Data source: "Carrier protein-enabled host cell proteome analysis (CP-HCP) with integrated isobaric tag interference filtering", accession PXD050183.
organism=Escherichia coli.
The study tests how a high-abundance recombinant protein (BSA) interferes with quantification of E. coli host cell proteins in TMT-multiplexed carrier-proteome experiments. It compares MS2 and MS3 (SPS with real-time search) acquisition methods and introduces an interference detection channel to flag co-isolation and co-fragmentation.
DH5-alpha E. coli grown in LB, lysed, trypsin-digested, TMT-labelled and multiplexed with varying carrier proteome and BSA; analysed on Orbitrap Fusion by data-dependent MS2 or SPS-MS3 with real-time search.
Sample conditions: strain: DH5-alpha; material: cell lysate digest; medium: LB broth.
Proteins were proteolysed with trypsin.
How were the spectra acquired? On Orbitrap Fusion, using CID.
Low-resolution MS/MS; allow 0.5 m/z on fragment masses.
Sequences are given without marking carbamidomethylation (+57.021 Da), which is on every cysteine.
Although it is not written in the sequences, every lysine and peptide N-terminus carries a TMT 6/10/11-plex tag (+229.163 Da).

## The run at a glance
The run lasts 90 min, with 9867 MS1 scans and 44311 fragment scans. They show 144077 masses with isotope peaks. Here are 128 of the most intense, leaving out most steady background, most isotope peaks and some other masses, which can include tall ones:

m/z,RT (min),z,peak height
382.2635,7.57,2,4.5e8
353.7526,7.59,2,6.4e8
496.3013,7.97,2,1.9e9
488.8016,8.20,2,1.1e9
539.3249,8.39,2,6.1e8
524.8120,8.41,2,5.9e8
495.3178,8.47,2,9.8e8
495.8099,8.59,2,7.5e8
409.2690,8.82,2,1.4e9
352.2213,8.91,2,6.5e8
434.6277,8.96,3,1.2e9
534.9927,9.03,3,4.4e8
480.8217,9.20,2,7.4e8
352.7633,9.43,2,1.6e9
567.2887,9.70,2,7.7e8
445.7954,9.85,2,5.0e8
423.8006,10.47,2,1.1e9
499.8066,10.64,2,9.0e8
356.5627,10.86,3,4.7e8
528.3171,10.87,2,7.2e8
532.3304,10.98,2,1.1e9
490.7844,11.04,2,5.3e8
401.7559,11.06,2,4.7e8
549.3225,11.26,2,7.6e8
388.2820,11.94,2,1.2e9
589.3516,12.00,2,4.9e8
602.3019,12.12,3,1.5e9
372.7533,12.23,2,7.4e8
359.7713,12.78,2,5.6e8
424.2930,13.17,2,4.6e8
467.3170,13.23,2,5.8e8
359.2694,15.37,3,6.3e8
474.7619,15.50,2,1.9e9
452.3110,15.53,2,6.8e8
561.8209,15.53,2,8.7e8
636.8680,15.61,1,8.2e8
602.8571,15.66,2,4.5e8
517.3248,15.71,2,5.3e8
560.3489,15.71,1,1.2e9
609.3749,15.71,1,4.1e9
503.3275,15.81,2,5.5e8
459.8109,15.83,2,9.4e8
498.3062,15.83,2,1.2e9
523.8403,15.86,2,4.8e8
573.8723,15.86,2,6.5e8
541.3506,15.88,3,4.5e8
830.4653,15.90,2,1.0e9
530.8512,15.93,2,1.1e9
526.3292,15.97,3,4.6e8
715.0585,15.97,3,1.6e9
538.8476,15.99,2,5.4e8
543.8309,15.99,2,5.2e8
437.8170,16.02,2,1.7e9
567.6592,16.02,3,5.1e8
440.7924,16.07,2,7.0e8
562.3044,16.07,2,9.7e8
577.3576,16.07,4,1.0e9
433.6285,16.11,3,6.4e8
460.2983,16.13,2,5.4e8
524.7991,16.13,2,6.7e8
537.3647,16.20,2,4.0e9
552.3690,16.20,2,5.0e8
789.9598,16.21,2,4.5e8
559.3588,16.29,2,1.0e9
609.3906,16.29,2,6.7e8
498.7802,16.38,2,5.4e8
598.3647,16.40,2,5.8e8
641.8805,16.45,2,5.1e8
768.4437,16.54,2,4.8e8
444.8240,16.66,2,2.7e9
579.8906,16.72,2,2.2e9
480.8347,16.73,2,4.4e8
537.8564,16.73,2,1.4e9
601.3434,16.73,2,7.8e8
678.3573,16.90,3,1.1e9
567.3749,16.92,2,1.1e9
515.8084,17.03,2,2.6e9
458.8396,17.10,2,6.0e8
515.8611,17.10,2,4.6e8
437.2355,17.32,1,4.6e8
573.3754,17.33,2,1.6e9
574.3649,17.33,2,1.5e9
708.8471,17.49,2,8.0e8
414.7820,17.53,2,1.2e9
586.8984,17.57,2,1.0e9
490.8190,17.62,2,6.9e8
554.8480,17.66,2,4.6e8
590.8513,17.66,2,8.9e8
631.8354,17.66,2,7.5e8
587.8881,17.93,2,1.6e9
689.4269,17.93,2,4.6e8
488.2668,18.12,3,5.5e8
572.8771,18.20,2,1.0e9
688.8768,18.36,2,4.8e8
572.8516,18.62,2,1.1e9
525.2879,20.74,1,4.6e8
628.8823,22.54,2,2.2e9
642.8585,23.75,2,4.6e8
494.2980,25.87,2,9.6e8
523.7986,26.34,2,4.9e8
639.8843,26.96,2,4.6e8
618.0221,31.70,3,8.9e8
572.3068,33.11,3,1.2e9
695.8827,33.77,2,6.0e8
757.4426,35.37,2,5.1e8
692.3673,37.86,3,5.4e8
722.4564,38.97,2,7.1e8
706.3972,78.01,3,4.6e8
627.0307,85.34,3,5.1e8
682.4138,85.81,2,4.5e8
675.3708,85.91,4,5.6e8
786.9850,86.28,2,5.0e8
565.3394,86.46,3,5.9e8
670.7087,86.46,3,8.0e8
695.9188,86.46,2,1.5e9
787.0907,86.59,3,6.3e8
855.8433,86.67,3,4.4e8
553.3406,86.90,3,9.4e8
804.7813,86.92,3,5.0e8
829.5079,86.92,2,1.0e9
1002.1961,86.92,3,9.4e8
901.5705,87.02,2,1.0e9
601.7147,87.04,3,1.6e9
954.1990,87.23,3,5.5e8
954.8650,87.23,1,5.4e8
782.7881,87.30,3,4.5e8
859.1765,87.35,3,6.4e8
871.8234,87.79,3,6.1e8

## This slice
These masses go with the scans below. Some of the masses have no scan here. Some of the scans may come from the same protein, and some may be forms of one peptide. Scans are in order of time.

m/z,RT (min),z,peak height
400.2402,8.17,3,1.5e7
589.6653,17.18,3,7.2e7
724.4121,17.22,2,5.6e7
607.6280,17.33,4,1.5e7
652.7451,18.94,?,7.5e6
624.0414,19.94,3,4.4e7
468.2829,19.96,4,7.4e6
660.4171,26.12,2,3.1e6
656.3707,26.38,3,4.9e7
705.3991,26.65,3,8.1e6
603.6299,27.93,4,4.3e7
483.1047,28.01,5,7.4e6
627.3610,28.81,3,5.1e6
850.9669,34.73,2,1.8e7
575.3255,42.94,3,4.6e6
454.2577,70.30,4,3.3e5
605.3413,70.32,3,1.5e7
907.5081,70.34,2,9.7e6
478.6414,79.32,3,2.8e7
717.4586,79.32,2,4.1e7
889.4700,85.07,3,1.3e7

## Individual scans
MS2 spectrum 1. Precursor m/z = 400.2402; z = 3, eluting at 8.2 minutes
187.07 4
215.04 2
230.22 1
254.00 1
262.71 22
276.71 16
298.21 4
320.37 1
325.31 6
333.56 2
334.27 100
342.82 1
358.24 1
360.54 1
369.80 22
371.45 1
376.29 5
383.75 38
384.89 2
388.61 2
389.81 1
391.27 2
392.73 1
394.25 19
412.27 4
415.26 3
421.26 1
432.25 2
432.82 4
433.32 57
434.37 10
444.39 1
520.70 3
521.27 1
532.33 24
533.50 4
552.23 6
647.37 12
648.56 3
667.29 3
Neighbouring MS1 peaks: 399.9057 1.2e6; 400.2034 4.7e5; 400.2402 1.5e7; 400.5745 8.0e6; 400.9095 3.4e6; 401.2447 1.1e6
Assignments: 334.27 [b4^2]; 433.32 [y2]; 383.75 [b5^2]; 532.33 [y3]; 394.25 [precursor-H2O^3]; 276.71 [b3^2]; 647.37 [y4]; 434.37 [y2 isotope]; 552.23 [b3]; 376.29 [y1]; 533.50 [y3 isotope]; 667.29 [b4]; 648.56 [y4 isotope]
Top candidate: QGHDVGK
Chance of being right: 99%
Source protein: Phosphoglycerate kinase (pgk, P0A799)

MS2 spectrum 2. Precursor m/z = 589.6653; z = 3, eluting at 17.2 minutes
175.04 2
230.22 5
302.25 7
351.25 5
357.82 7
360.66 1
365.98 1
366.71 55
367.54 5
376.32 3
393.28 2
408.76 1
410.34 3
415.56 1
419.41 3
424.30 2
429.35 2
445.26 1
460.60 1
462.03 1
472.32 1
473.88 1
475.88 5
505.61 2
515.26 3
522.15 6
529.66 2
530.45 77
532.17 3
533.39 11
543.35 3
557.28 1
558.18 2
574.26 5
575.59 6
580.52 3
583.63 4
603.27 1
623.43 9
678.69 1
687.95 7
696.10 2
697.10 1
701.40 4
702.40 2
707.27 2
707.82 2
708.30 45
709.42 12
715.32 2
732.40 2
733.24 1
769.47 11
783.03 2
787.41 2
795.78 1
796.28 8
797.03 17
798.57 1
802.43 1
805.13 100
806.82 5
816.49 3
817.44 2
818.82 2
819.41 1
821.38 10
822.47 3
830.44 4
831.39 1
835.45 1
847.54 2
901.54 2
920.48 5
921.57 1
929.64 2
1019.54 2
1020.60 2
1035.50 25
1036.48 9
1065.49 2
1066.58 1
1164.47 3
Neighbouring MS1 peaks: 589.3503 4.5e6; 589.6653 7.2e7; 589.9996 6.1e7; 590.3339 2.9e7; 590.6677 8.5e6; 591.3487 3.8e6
Assignments: 530.45 [y7^2]; 366.71 [y4^2]; 708.30 [b4]; 1035.50 [b7]; 797.03 [b10^2]; 709.42 [b4 isotope]; 821.38 [b5]; 623.43 [y9^2]; 1036.48 [b7 isotope]; 302.25 [y3^2]; 687.95 [y10^2]; 522.15 [b2]; 920.48 [b6]; 830.44 [y5-NH3]; 822.47 [b5 isotope]; 1164.47 [b8]; 393.28 [b1]; 921.57 [b6 isotope]; 831.39 [y5-NH3 isotope]
Top candidate: YEADLVDEAKR
Chance of being right: 99%
Source protein: Phosphoglycerate kinase (pgk, P0A799)

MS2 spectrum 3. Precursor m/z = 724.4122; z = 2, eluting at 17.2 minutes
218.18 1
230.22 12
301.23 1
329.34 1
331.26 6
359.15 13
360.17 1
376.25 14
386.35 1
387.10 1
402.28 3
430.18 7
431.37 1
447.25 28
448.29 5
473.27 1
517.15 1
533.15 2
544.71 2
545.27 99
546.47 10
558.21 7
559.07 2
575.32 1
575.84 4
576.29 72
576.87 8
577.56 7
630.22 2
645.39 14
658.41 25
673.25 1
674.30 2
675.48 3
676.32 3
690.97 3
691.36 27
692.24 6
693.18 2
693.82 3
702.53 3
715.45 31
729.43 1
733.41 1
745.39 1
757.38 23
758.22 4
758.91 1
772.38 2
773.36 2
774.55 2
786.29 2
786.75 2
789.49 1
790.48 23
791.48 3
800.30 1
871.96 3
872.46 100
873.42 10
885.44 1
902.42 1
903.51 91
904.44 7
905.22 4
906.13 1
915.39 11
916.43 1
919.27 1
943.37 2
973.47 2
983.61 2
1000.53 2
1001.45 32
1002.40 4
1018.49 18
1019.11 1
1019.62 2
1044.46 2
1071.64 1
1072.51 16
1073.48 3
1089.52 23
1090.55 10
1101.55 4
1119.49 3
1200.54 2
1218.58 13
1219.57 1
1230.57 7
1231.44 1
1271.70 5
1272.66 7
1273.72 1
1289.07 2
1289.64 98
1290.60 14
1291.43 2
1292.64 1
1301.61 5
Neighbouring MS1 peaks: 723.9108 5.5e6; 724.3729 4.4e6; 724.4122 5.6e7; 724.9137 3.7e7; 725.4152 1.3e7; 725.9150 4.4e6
Assignments: 872.46 [b6]; 545.27 [b3]; 903.51 [y6]; 576.29 [y3]; 1001.45 [b7]; 715.45 [precursor-H2O^2]; 447.25 [y2]; 691.36 [y4]; 658.41 [b4]; 790.48 [y5]; 1089.52 [y8]; 757.38 [b5]; 1018.49 [y7]; 1072.51 [b8]; 376.25 [y1]; 359.15 [b1]; 1090.55 [y8 isotope]; 873.42 [b6 isotope]; 546.47 [b3 isotope]; 430.18 [b2]; 904.44 [y6 isotope]; 692.24 [y4 isotope]; 331.26 [a1]; 448.29 [y2 isotope]; 1002.40 [b7 isotope]; 758.22 [b5 isotope]; 791.48 [y5 isotope]; 1073.48 [b8 isotope]; 402.28 [a2]; 1000.53 [y7-H2O]; 773.36 [y5-NH3]; 772.38 [y5-H2O]; 674.30 [y4-NH3]; 431.37 [b2 isotope]; 360.17 [b1 isotope]
Top candidate: EADLVDEAK
Chance of being right: 99%
Source protein: Phosphoglycerate kinase (pgk, P0A799)

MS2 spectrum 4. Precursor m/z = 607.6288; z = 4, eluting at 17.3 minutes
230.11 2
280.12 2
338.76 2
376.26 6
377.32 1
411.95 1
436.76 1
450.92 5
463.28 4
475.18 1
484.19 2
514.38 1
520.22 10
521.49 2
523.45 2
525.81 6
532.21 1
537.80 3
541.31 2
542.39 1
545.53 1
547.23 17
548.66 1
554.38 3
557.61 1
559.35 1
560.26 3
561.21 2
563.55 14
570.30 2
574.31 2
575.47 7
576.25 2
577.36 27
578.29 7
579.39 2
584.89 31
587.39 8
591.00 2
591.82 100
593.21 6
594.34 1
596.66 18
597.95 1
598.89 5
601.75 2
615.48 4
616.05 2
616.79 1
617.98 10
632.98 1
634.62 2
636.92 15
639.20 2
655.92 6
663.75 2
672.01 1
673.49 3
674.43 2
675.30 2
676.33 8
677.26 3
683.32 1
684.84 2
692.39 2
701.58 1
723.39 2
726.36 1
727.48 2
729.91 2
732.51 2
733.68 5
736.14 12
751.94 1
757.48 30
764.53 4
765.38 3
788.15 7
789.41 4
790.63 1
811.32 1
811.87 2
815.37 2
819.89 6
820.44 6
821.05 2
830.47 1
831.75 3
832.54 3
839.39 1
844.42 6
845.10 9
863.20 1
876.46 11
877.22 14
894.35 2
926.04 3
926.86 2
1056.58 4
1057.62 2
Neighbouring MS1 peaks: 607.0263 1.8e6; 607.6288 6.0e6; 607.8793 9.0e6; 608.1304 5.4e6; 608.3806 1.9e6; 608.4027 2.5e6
Assignments: 584.89 [b12^3]; 577.36 [y4]; 547.23 [b11^3 or y14-H2O^3]; 636.92 [b14^3]; 876.46 [b12^2]; 617.98 [b13^3]; 520.22 [y3]; 676.33 [y5]; 578.29 [y4 isotope]; 376.26 [y1]; 764.53 [y13^2]; 789.41 [y6]; 463.28 [y2]; 926.04 [b13^2]; 677.26 [y5 isotope]; 560.26 [y4-NH3]; 377.32 [y1 isotope]
Top candidate: ALKEPARPM[Oxidation]VAIVGGSK
Chance of being right: 98%
Source protein: Phosphoglycerate kinase (pgk, P0A799)

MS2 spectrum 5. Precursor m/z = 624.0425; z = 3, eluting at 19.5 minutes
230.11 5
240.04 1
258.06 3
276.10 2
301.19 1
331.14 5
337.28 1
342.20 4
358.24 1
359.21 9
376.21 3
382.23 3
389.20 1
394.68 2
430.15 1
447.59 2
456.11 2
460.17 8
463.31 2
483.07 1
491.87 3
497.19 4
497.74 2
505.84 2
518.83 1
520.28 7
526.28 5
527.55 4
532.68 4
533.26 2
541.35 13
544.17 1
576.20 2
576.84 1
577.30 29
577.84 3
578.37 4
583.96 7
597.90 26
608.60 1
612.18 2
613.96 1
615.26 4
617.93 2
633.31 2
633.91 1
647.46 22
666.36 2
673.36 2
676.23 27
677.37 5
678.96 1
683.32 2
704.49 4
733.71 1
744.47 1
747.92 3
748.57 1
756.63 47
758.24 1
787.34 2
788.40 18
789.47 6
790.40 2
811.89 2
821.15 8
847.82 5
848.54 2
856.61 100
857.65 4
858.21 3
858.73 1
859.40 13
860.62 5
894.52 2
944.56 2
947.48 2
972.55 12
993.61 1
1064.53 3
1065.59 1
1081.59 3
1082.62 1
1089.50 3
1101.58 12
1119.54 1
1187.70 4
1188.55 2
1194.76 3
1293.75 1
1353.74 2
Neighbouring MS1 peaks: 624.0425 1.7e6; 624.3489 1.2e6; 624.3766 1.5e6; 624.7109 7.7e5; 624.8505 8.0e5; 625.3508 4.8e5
Relative to scan 4, this peptide measures about 557.38 Da lighter. The peaks in common include that scan's y1, y2, y3 and y4. Moved by the same mass, divided by the ion's charge: scan 4's b12^2 to 597.90 (b9^2 here), b13^2 to 647.46 (b10^2 here).
Assignments: 756.63 [y13^2]; 577.30 [y4]; 676.23 [b11^2 or y5]; 597.90 [b9^2]; 647.46 [b10^2]; 541.35 [b8^2]; 359.21 [b1]; 520.28 [y3]; 331.14 [a1]; 1187.70 [y10]; 704.49 [b12^2]; 342.20 [b4^2]; 1194.76 [b9]; 1081.59 [b8]; 1064.53 [b8-NH3]; 376.21 [y1]; 463.31 [y2]; 666.36 [b4-NH3]; 1188.55 [y10 isotope]; 505.84 [b7^2]; 1293.75 [b10]; 1065.59 [b8-NH3 isotope]; 1082.62 [b8 isotope]
Top candidate: EPARPMVAIVGGSK
Chance of being right: 99%
Source protein: Phosphoglycerate kinase (pgk, P0A799)

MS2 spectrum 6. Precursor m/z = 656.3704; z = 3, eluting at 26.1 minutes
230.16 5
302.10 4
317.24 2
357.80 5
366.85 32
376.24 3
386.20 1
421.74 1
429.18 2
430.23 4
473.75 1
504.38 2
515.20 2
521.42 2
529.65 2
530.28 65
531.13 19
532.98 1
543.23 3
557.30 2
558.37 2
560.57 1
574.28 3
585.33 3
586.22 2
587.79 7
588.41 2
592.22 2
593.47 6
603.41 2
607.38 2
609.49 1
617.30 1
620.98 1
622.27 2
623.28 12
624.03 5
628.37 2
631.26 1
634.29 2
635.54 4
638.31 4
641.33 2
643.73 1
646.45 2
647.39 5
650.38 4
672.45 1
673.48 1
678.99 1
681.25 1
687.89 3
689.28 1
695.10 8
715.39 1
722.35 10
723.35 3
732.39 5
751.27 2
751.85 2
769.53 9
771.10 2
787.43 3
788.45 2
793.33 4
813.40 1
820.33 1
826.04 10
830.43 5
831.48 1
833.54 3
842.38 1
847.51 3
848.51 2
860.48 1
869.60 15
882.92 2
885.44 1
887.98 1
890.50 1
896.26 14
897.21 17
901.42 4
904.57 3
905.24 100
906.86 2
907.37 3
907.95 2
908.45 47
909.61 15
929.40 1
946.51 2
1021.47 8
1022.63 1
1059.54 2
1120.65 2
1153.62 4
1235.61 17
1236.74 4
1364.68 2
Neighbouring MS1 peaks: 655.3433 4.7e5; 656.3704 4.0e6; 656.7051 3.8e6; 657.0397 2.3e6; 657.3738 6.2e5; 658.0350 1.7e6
Relative to scan 2, the neutral mass is about 200.12 Da heavier. Recurring here: scan 2's y4^2, y7^2, y9^2 and y10^2. Moved by the same mass: scan 2's b1 to 593.47 (b3 here), b2 to 722.35 (b4 here), b4 to 908.45 (b6 here), b5 to 1021.47 (b7 here), b6 to 1120.65 (b8 here).
Assignments: 530.28 [y7^2]; 908.45 [b6]; 366.85 [y4^2]; 897.21 [b12^2]; 1235.61 [b9]; 909.61 [b6 isotope]; 623.28 [y9^2]; 826.04 [y12^2]; 722.35 [b4]; 769.53 [y11^2]; 1021.47 [b7]; 587.79 [y8^2]; 593.47 [b3]; 830.43 [y5-NH3]; 732.39 [y4]; 1236.74 [b9 isotope]; 793.33 [b5]; 430.23 [b2]; 687.89 [y10^2]; 585.33 [y3-H2O]; 847.51 [y5]; 723.35 [b4 isotope]; 317.24 [b1]; 1120.65 [b8]; 848.51 [y5 isotope]; 831.48 [y5-NH3 isotope]; 1022.63 [b7 isotope]
Top candidate: SLYEADLVDEAKR
Chance of being right: 99%
Source protein: Phosphoglycerate kinase (pgk, P0A799)

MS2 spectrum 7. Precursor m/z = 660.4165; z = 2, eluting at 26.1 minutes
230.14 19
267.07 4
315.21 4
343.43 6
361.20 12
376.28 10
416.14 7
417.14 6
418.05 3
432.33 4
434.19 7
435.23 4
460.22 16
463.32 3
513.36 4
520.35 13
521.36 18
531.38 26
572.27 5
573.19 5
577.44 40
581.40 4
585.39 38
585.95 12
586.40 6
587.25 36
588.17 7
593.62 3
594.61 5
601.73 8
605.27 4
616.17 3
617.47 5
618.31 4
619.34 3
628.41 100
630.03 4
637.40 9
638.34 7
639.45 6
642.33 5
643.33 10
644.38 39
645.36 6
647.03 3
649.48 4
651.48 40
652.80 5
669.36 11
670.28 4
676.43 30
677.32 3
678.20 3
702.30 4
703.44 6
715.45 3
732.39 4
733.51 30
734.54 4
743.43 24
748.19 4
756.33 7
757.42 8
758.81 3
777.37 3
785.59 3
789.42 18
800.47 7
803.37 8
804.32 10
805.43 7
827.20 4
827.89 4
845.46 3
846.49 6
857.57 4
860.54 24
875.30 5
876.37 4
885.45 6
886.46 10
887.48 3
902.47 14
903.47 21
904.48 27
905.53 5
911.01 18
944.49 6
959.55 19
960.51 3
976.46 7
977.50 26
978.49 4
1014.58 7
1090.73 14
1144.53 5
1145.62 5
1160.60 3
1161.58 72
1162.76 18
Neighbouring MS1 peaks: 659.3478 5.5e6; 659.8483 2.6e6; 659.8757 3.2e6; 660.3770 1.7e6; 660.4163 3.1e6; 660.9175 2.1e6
Compared with scan 5, this peptide measures about 550.29 Da lighter. The peaks in common include scan 5's y1, y2, y3 and y4. Moved by the same mass: that scan's b8 to 531.38 (b3 here), b9 to 644.38 (b4 here), b10 to 743.43 (b5 here).
Assignments: 577.44 [y4]; 651.48 [precursor-H2O^2]; 644.38 [b4]; 676.43 [y5]; 531.38 [b3]; 860.54 [y7]; 743.43 [b5]; 959.55 [y8]; 789.42 [y6]; 460.22 [b2]; 520.35 [y3]; 361.20 [b1]; 376.28 [y1]; 800.47 [b6]; 944.49 [b8]; 645.36 [b4 isotope]; 513.36 [b3-H2O]; 857.57 [b7]; 432.33 [a2]; 960.51 [y8 isotope]; 463.32 [y2]; 715.45 [a5]; 677.32 [y5 isotope]
Top candidate: MVAIVGGSK
Chance of being right: 99%
Source protein: Phosphoglycerate kinase (pgk, P0A799)

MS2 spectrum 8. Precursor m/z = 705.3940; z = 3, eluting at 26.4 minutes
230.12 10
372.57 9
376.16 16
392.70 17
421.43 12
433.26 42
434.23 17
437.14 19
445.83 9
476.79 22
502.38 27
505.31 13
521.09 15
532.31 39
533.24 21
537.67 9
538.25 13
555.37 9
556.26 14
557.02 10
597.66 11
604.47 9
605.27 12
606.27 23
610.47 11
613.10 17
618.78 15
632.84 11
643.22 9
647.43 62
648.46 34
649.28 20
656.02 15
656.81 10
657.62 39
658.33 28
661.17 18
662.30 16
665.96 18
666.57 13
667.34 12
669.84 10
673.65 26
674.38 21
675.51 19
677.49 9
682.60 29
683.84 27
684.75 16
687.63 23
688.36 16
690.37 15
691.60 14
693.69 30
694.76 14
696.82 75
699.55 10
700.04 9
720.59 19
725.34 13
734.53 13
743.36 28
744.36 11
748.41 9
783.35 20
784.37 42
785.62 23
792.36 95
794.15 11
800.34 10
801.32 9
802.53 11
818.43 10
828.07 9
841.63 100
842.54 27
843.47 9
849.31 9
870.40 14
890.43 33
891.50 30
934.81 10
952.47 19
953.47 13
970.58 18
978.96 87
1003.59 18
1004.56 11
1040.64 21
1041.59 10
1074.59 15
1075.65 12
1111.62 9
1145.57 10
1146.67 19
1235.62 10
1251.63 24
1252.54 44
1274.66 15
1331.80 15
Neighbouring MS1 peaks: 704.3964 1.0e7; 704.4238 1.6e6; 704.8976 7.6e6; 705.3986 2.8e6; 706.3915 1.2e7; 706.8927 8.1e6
Compared with scan 1, this peptide measures about 915.46 Da heavier. The peaks in common include scan 1's y1, y2, y3 and y4. Shifted by that mass, divided by the ion's charge: that scan's b3^2 to 734.53 (b13^2 here), b4^2 to 792.36 (b14^2 here), b5^2 to 841.63 (b15^2 here).
Assignments: 841.63 [b15^2]; 792.36 [b14^2]; 647.43 [y4]; 433.26 [y2]; 784.37 [y5]; 532.31 [y3]; 648.46 [y4 isotope]; 890.43 [b7]; 743.36 [b6]; 502.38 [b8^2]; 952.47 [y7-NH3]; 1003.59 [b8]; 665.96 [b12^2]; 613.10 [y10^2]; 434.23 [y2 isotope]; 376.16 [y1]; 1074.59 [b9]; 556.26 [y9^2]; 953.47 [y7-NH3 isotope]; 725.34 [b6-H2O or b13-H2O^2]; 734.53 [b13^2]; 1075.65 [b9 isotope]; 794.15 [y13^2]; 744.36 [b6 isotope]; 1004.56 [b8 isotope]; 699.55 [precursor-H2O^3]; 1145.57 [b10]; 1111.62 [y9]; 537.67 [b9^2]
Top candidate: GGIANTFIAAQGHDVGK
Chance of being right: 99%
Source protein: Phosphoglycerate kinase (pgk, P0A799)

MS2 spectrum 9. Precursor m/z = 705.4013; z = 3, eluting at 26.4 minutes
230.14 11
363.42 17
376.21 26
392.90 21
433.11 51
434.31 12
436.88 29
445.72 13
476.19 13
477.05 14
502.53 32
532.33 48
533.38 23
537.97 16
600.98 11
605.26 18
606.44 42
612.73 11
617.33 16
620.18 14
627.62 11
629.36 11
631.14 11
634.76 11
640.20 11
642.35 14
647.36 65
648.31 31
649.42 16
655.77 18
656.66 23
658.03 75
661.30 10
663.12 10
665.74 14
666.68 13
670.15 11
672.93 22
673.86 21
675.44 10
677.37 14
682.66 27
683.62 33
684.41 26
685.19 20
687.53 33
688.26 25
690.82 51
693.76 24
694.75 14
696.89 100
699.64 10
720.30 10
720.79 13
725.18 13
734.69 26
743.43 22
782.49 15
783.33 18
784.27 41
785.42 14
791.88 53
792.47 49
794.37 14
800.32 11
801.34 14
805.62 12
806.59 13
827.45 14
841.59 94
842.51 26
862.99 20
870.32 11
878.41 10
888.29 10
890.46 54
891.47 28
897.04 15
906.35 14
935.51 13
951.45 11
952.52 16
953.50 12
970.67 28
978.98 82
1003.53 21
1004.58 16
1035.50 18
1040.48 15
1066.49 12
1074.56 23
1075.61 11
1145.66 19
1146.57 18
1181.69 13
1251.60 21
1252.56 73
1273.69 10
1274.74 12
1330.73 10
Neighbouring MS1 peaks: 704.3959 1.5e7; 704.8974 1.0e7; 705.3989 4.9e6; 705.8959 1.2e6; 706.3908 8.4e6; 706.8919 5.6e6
Same precursor as scan 8 and at about the same time. The peaks in common include that scan's b13^2, b14^2, y1, y2, y3, y4, y5 and y10^2.
Assignments: 841.59 [y6 or b15^2]; 647.36 [y4]; 890.46 [b7]; 791.88 [b14^2]; 433.11 [y2]; 532.33 [y3]; 784.27 [y5]; 502.53 [b8^2]; 648.31 [y4 isotope]; 891.47 [b7 isotope]; 734.69 [b13^2]; 376.21 [y1]; 533.38 [y3 isotope]; 1074.56 [b9]; 743.43 [b6]; 1003.53 [b8]; 1145.66 [b10]; 537.97 [b9^2]; 1004.58 [b8 isotope]; 952.52 [y7-NH3]; 1040.48 [y8]; 665.74 [b12^2]; 642.35 [b5]; 785.42 [y5 isotope]; 953.50 [y7-NH3 isotope]; 1075.61 [b9 isotope]; 951.45 [y7-H2O]; 612.73 [y10^2]; 699.64 [precursor-H2O^3]; 1273.69 [b11]; 1330.73 [b12]
Top candidate: GGIANTFIAAQGHDVGK
Chance of being right: 99%
Source protein: Phosphoglycerate kinase (pgk, P0A799)

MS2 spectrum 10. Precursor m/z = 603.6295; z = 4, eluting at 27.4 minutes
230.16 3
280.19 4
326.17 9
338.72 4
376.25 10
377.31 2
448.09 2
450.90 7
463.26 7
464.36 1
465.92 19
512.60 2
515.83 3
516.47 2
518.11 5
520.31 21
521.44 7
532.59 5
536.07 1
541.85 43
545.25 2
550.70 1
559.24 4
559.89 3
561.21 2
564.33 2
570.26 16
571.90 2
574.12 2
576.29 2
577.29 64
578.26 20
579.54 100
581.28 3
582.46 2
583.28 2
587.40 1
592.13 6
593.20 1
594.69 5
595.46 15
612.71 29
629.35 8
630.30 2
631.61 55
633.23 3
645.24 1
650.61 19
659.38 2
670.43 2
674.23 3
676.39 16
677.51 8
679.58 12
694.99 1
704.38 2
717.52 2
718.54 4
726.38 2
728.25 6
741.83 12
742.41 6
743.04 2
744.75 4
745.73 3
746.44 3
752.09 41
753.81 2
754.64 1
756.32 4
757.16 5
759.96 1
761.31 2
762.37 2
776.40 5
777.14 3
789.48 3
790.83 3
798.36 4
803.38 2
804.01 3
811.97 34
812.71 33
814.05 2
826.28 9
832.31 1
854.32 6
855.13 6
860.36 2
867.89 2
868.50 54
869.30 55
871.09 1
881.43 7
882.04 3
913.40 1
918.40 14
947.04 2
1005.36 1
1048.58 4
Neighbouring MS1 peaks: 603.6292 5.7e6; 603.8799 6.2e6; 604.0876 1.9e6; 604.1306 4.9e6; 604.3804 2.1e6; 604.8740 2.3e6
Relative to scan 4, the neutral mass is about 16.00 Da lighter. Shared peaks include scan 4's y1, y2, y3, y4, y5 and y6. Moved by the same mass, divided by the ion's charge: scan 4's b12^2 to 868.50, b12^3 to 579.54, b13^2 to 918.40, b14^3 to 631.61.
Assignments: 579.54 [b12^3]; 577.29 [y4]; 631.61 [b14^3]; 868.50 [b12^2]; 541.85 [b11^3]; 811.97 [b11^2]; 612.71 [b13^3 or b7^2]; 520.31 [y3]; 578.26 [y4 isotope]; 650.61 [b15^3]; 676.39 [y5]; 918.40 [b13^2]; 679.58 [b16^3]; 376.25 [y1]; 677.51 [y5 isotope]; 521.44 [y3 isotope]; 463.26 [y2]; 789.48 [y6]; 377.31 [y1 isotope]; 464.36 [y2 isotope]
Top candidate: ALKEPARPMVAIVGGSK
Chance of being right: 99%
Source protein: Phosphoglycerate kinase (pgk, P0A799)

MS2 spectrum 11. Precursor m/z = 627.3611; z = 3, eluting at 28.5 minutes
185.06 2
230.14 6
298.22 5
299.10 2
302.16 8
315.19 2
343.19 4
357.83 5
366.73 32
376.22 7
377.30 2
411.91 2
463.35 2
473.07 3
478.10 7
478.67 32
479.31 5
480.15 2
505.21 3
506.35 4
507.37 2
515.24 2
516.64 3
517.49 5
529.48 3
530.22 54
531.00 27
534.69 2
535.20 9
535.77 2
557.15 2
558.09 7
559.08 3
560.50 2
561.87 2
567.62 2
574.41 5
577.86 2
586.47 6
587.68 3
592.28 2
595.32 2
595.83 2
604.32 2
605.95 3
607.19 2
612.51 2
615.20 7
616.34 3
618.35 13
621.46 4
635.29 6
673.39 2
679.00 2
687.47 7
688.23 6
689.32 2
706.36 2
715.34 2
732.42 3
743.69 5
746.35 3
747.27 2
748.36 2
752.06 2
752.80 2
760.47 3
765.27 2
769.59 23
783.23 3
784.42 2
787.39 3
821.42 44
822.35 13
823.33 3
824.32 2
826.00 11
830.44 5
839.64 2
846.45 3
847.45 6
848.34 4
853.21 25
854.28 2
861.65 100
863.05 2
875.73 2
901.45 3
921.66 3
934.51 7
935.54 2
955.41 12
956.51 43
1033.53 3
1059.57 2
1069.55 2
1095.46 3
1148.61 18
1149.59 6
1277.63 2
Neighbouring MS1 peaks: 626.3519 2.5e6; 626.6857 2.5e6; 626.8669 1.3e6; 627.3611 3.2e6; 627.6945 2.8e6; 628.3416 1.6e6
Relative to scan 6, this peptide measures about 87.03 Da lighter. Recurring here: that scan's y4, y4^2, y5, y7^2 and y11^2. Shifted by that mass: that scan's b2 to 343.19 (b1 here), b3 to 506.35 (b2 here), b4 to 635.29 (b3 here), b5 to 706.36 (b4 here), b6 to 821.42 (b5 here).
Assignments: 530.22 [y7^2]; 821.42 [b5]; 366.73 [y4^2]; 853.21 [b11^2]; 769.59 [y11^2]; 1148.61 [b8]; 822.35 [b5 isotope]; 618.35 [b3-NH3]; 934.51 [b6]; 847.45 [y5]; 635.29 [b3]; 1149.59 [b8 isotope]; 343.19 [b1]; 848.34 [y5 isotope]; 506.35 [b2]; 1033.53 [b7]; 732.42 [y4]; 706.36 [b4]; 935.54 [b6 isotope]; 1277.63 [b9]; 1059.57 [y7]
Top candidate: LYEADLVDEAKR
Chance of being right: 99%
Source protein: Phosphoglycerate kinase (pgk, P0A799)

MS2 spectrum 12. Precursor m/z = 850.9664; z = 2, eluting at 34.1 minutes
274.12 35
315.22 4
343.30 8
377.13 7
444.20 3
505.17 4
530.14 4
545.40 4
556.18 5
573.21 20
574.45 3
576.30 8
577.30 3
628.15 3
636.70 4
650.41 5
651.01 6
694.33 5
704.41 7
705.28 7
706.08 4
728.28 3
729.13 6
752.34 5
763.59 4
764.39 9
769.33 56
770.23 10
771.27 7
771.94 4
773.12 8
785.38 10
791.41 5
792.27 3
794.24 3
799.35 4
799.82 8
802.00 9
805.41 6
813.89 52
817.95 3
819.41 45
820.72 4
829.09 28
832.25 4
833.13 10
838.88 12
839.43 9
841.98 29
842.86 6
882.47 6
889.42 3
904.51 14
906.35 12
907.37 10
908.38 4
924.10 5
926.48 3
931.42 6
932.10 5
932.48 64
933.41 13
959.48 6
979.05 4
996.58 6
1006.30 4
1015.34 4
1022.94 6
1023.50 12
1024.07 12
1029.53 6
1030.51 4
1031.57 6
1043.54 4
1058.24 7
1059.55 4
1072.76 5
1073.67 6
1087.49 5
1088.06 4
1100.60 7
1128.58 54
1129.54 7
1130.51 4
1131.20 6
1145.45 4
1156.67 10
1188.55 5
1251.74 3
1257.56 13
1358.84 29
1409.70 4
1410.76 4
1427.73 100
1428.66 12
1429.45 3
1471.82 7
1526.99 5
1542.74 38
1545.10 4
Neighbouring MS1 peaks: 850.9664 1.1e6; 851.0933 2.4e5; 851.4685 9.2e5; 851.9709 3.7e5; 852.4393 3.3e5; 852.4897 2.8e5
Assignments: 1427.73 [b11]; 932.48 [b6]; 769.33 [y7]; 1128.58 [b8]; 819.41 [b5]; 274.12 [y2]; 841.98 [precursor-H2O^2]; 573.21 [y5]; 904.51 [a6]; 1257.56 [y11]; 933.41 [b6 isotope]; 1428.66 [b11 isotope]; 770.23 [y7 isotope]; 1156.67 [y10]; 343.30 [b1]; 1100.60 [a8]; 1129.54 [b8 isotope]; 996.58 [y9]; 882.47 [y8]; 1029.53 [b7]; 752.34 [y7-NH3]; 791.41 [a5]; 315.22 [a1]; 1409.70 [b11-H2O]; 1030.51 [b7 isotope]; 545.40 [b3]; 444.20 [b2]
Top candidate: LTTCNIPVPSDVR
Chance of being right: 99%
Source protein: Phosphoglycerate kinase (pgk, P0A799)

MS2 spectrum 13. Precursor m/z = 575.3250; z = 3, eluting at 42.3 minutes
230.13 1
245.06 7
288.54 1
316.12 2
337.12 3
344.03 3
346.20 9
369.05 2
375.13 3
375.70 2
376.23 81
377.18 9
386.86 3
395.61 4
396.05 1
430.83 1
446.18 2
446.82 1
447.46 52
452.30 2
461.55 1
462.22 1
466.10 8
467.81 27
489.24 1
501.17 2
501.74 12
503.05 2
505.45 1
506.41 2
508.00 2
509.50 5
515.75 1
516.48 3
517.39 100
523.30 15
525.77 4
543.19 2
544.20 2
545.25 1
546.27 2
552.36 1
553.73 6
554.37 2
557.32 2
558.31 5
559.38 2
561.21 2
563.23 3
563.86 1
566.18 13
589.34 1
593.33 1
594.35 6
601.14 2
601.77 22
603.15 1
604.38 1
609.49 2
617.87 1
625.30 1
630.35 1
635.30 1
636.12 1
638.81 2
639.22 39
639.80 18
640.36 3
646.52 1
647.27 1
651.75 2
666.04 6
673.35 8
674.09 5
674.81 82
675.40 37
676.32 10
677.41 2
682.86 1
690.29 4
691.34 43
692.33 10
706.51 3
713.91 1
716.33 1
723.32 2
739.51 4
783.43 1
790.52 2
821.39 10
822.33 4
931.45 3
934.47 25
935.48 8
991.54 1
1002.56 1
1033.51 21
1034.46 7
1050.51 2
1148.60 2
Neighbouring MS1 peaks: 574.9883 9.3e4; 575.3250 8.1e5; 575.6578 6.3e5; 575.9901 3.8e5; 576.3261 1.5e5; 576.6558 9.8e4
Compared with scan 11, this peptide measures about 156.11 Da lighter. The peaks in common include scan 11's b2, b4, b5, b6 and b7. Moved by the same mass: that scan's y5 to 691.34 (y4 here).
Assignments: 517.39 [b7^2]; 674.81 [b10^2]; 376.23 [y1]; 447.46 [y2]; 691.34 [y4]; 639.22 [b9^2]; 467.81 [b6^2]; 934.47 [b6]; 1033.51 [b7]; 566.18 [b8-H2O^2 or b8-NH3^2]; 821.39 [b5]; 692.33 [y4 isotope]; 377.18 [y1 isotope]; 346.20 [y4^2]; 673.35 [y4-H2O]; 935.48 [b6 isotope]; 1034.46 [b7 isotope]; 558.31 [y3-H2O]; 822.33 [b5 isotope]; 395.61 [y5^2]; 706.51 [b4]; 506.41 [b2]; 790.52 [y5]; 559.38 [y3-H2O isotope]
Top candidate: LYEADLVDEAK
Chance of being right: 99%
Source protein: Phosphoglycerate kinase (pgk, P0A799)

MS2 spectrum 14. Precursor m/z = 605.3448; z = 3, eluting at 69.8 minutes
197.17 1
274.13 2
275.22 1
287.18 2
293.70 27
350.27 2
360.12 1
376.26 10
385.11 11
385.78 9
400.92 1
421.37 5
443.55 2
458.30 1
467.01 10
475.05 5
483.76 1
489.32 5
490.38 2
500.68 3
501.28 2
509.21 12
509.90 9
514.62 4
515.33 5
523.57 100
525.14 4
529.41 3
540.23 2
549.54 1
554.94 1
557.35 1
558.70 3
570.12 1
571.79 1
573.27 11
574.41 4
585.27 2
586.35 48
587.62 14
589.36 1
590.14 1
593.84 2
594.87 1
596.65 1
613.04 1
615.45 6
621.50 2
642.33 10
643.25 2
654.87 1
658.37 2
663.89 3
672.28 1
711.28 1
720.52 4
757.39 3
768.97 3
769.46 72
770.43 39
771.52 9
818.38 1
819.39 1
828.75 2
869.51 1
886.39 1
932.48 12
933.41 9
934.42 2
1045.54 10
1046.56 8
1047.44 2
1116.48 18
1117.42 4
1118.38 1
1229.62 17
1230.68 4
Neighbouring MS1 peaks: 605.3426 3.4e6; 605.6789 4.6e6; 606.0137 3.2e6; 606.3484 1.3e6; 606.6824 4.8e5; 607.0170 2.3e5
Compared with scan 12, the neutral mass is about 113.09 Da heavier. Recurring here: scan 12's y5 and y7. Shifted by that mass: scan 12's b5 to 932.48 (b6 here), b6 to 1045.54 (b7 here).
Assignments: 523.57 [b7^2]; 769.46 [y7]; 770.43 [y7 isotope]; 932.48 [b6]; 385.11 [y7^2]; 573.27 [y5]; 1045.54 [b7]; 467.01 [b6^2]; 376.26 [y7-H2O^2]; 933.41 [b6 isotope]; 1046.56 [b7 isotope]; 574.41 [y5 isotope]; 529.41 [a3]; 287.18 [y5^2]
Top candidate: LLTTCNIPVPSDVR
Chance of being right: 99%
Source protein: Phosphoglycerate kinase (pgk, P0A799)

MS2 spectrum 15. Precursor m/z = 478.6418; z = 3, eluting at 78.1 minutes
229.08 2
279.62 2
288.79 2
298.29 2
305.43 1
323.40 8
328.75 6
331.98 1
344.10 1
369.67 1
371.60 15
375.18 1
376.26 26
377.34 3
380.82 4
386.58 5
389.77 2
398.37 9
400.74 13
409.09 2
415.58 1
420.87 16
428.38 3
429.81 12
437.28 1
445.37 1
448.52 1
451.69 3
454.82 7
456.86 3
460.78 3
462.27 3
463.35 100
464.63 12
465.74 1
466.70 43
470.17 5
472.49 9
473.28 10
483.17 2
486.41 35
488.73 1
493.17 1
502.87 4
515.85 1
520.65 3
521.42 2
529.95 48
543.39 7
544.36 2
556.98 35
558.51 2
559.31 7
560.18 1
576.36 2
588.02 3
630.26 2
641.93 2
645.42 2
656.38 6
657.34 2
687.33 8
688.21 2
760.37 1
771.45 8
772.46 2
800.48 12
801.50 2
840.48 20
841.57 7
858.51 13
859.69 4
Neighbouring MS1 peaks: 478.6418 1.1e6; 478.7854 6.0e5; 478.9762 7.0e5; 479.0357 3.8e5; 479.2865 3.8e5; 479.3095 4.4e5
Assignments: 463.35 [y2]; 529.95 [b8^2]; 486.41 [b7^2]; 376.26 [y1]; 840.48 [b6-H2O]; 420.87 [b6-H2O^2]; 858.51 [b6]; 429.81 [b6^2]; 323.40 [y4-H2O^2]; 771.45 [b5]; 543.39 [b3]; 559.31 [y3-NH3]; 841.57 [b6-H2O isotope]; 656.38 [b4]; 328.75 [b4^2]; 859.69 [b6 isotope]; 657.34 [b4 isotope]; 772.46 [b5 isotope]; 645.42 [y4-H2O]; 544.36 [b3 isotope]; 560.18 [y3-NH3 isotope]
Top candidate: LTVLDSLSK
Chance of being right: 99%
Source protein: Phosphoglycerate kinase (pgk, P0A799)

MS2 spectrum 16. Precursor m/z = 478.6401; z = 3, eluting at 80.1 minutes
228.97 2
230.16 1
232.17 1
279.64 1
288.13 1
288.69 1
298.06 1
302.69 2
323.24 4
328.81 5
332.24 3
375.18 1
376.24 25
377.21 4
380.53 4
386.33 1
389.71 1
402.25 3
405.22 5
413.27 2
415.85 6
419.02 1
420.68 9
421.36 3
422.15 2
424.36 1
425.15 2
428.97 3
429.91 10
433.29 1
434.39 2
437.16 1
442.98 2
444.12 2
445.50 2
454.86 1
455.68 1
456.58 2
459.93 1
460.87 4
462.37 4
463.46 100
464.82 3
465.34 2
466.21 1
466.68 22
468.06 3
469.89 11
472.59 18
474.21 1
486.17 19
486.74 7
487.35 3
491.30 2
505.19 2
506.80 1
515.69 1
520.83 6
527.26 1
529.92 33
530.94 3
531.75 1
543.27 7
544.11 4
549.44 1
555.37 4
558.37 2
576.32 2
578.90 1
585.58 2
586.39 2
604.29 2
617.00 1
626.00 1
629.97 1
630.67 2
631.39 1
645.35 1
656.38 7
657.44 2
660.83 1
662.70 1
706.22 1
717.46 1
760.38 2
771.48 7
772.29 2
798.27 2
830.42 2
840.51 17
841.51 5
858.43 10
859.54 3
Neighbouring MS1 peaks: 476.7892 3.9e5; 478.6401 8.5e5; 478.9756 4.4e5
The same precursor as scan 15, but 2 min later. Shared peaks include scan 15's b4^2, b5, b6, b6^2, b7^2, b8^2, y1 and y2.
Assignments: 463.46 [y2]; 529.92 [b8^2]; 376.24 [y1]; 486.17 [b7^2]; 472.59 [precursor-H2O^3]; 840.51 [b6-H2O]; 429.91 [b6^2]; 858.43 [b6]; 420.68 [b6-H2O^2]; 771.48 [b5]; 543.27 [b3]; 656.38 [b4]; 841.51 [b6-H2O isotope]; 328.81 [b4^2]; 332.24 [y4^2]; 859.54 [b6 isotope]; 576.32 [y3]; 657.44 [b4 isotope]; 772.29 [b5 isotope]
Top candidate: LTVLDSLSK
Chance of being right: 99%
Source protein: Phosphoglycerate kinase (pgk, P0A799)

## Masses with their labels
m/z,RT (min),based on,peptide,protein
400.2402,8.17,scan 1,QGHDVGK,pgk
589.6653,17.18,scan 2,YEADLVDEAKR,pgk
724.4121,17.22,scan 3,EADLVDEAK,pgk
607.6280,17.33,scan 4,ALKEPARPM[Oxidation]VAIVGGSK,pgk
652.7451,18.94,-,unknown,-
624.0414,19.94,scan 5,EPARPMVAIVGGSK,pgk
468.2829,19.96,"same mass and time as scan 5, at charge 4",EPARPMVAIVGGSK,pgk
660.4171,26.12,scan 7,MVAIVGGSK,pgk
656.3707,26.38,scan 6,SLYEADLVDEAKR,pgk
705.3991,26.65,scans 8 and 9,GGIANTFIAAQGHDVGK,pgk
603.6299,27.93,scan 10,ALKEPARPMVAIVGGSK,pgk
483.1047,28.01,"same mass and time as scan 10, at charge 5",ALKEPARPMVAIVGGSK,pgk
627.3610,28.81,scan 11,LYEADLVDEAKR,pgk
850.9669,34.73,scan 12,LTTCNIPVPSDVR,pgk
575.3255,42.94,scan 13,LYEADLVDEAK,pgk
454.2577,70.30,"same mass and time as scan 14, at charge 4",LLTTCNIPVPSDVR,pgk
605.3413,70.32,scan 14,LLTTCNIPVPSDVR,pgk
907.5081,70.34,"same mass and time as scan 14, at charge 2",LLTTCNIPVPSDVR,pgk
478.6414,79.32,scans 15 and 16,LTVLDSLSK,pgk
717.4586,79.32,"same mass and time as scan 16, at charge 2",LTVLDSLSK,pgk
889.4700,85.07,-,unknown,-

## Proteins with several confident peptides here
- Scans 1, 2, 3, 4, 5, 6, 7, 8, 9, 10, 11, 12, 13, 14, 15 and 16: 13 peptides of Phosphoglycerate kinase (pgk, P0A799). These scans cover residues 177-193, 198-206 and 215-258 of its 387 residues.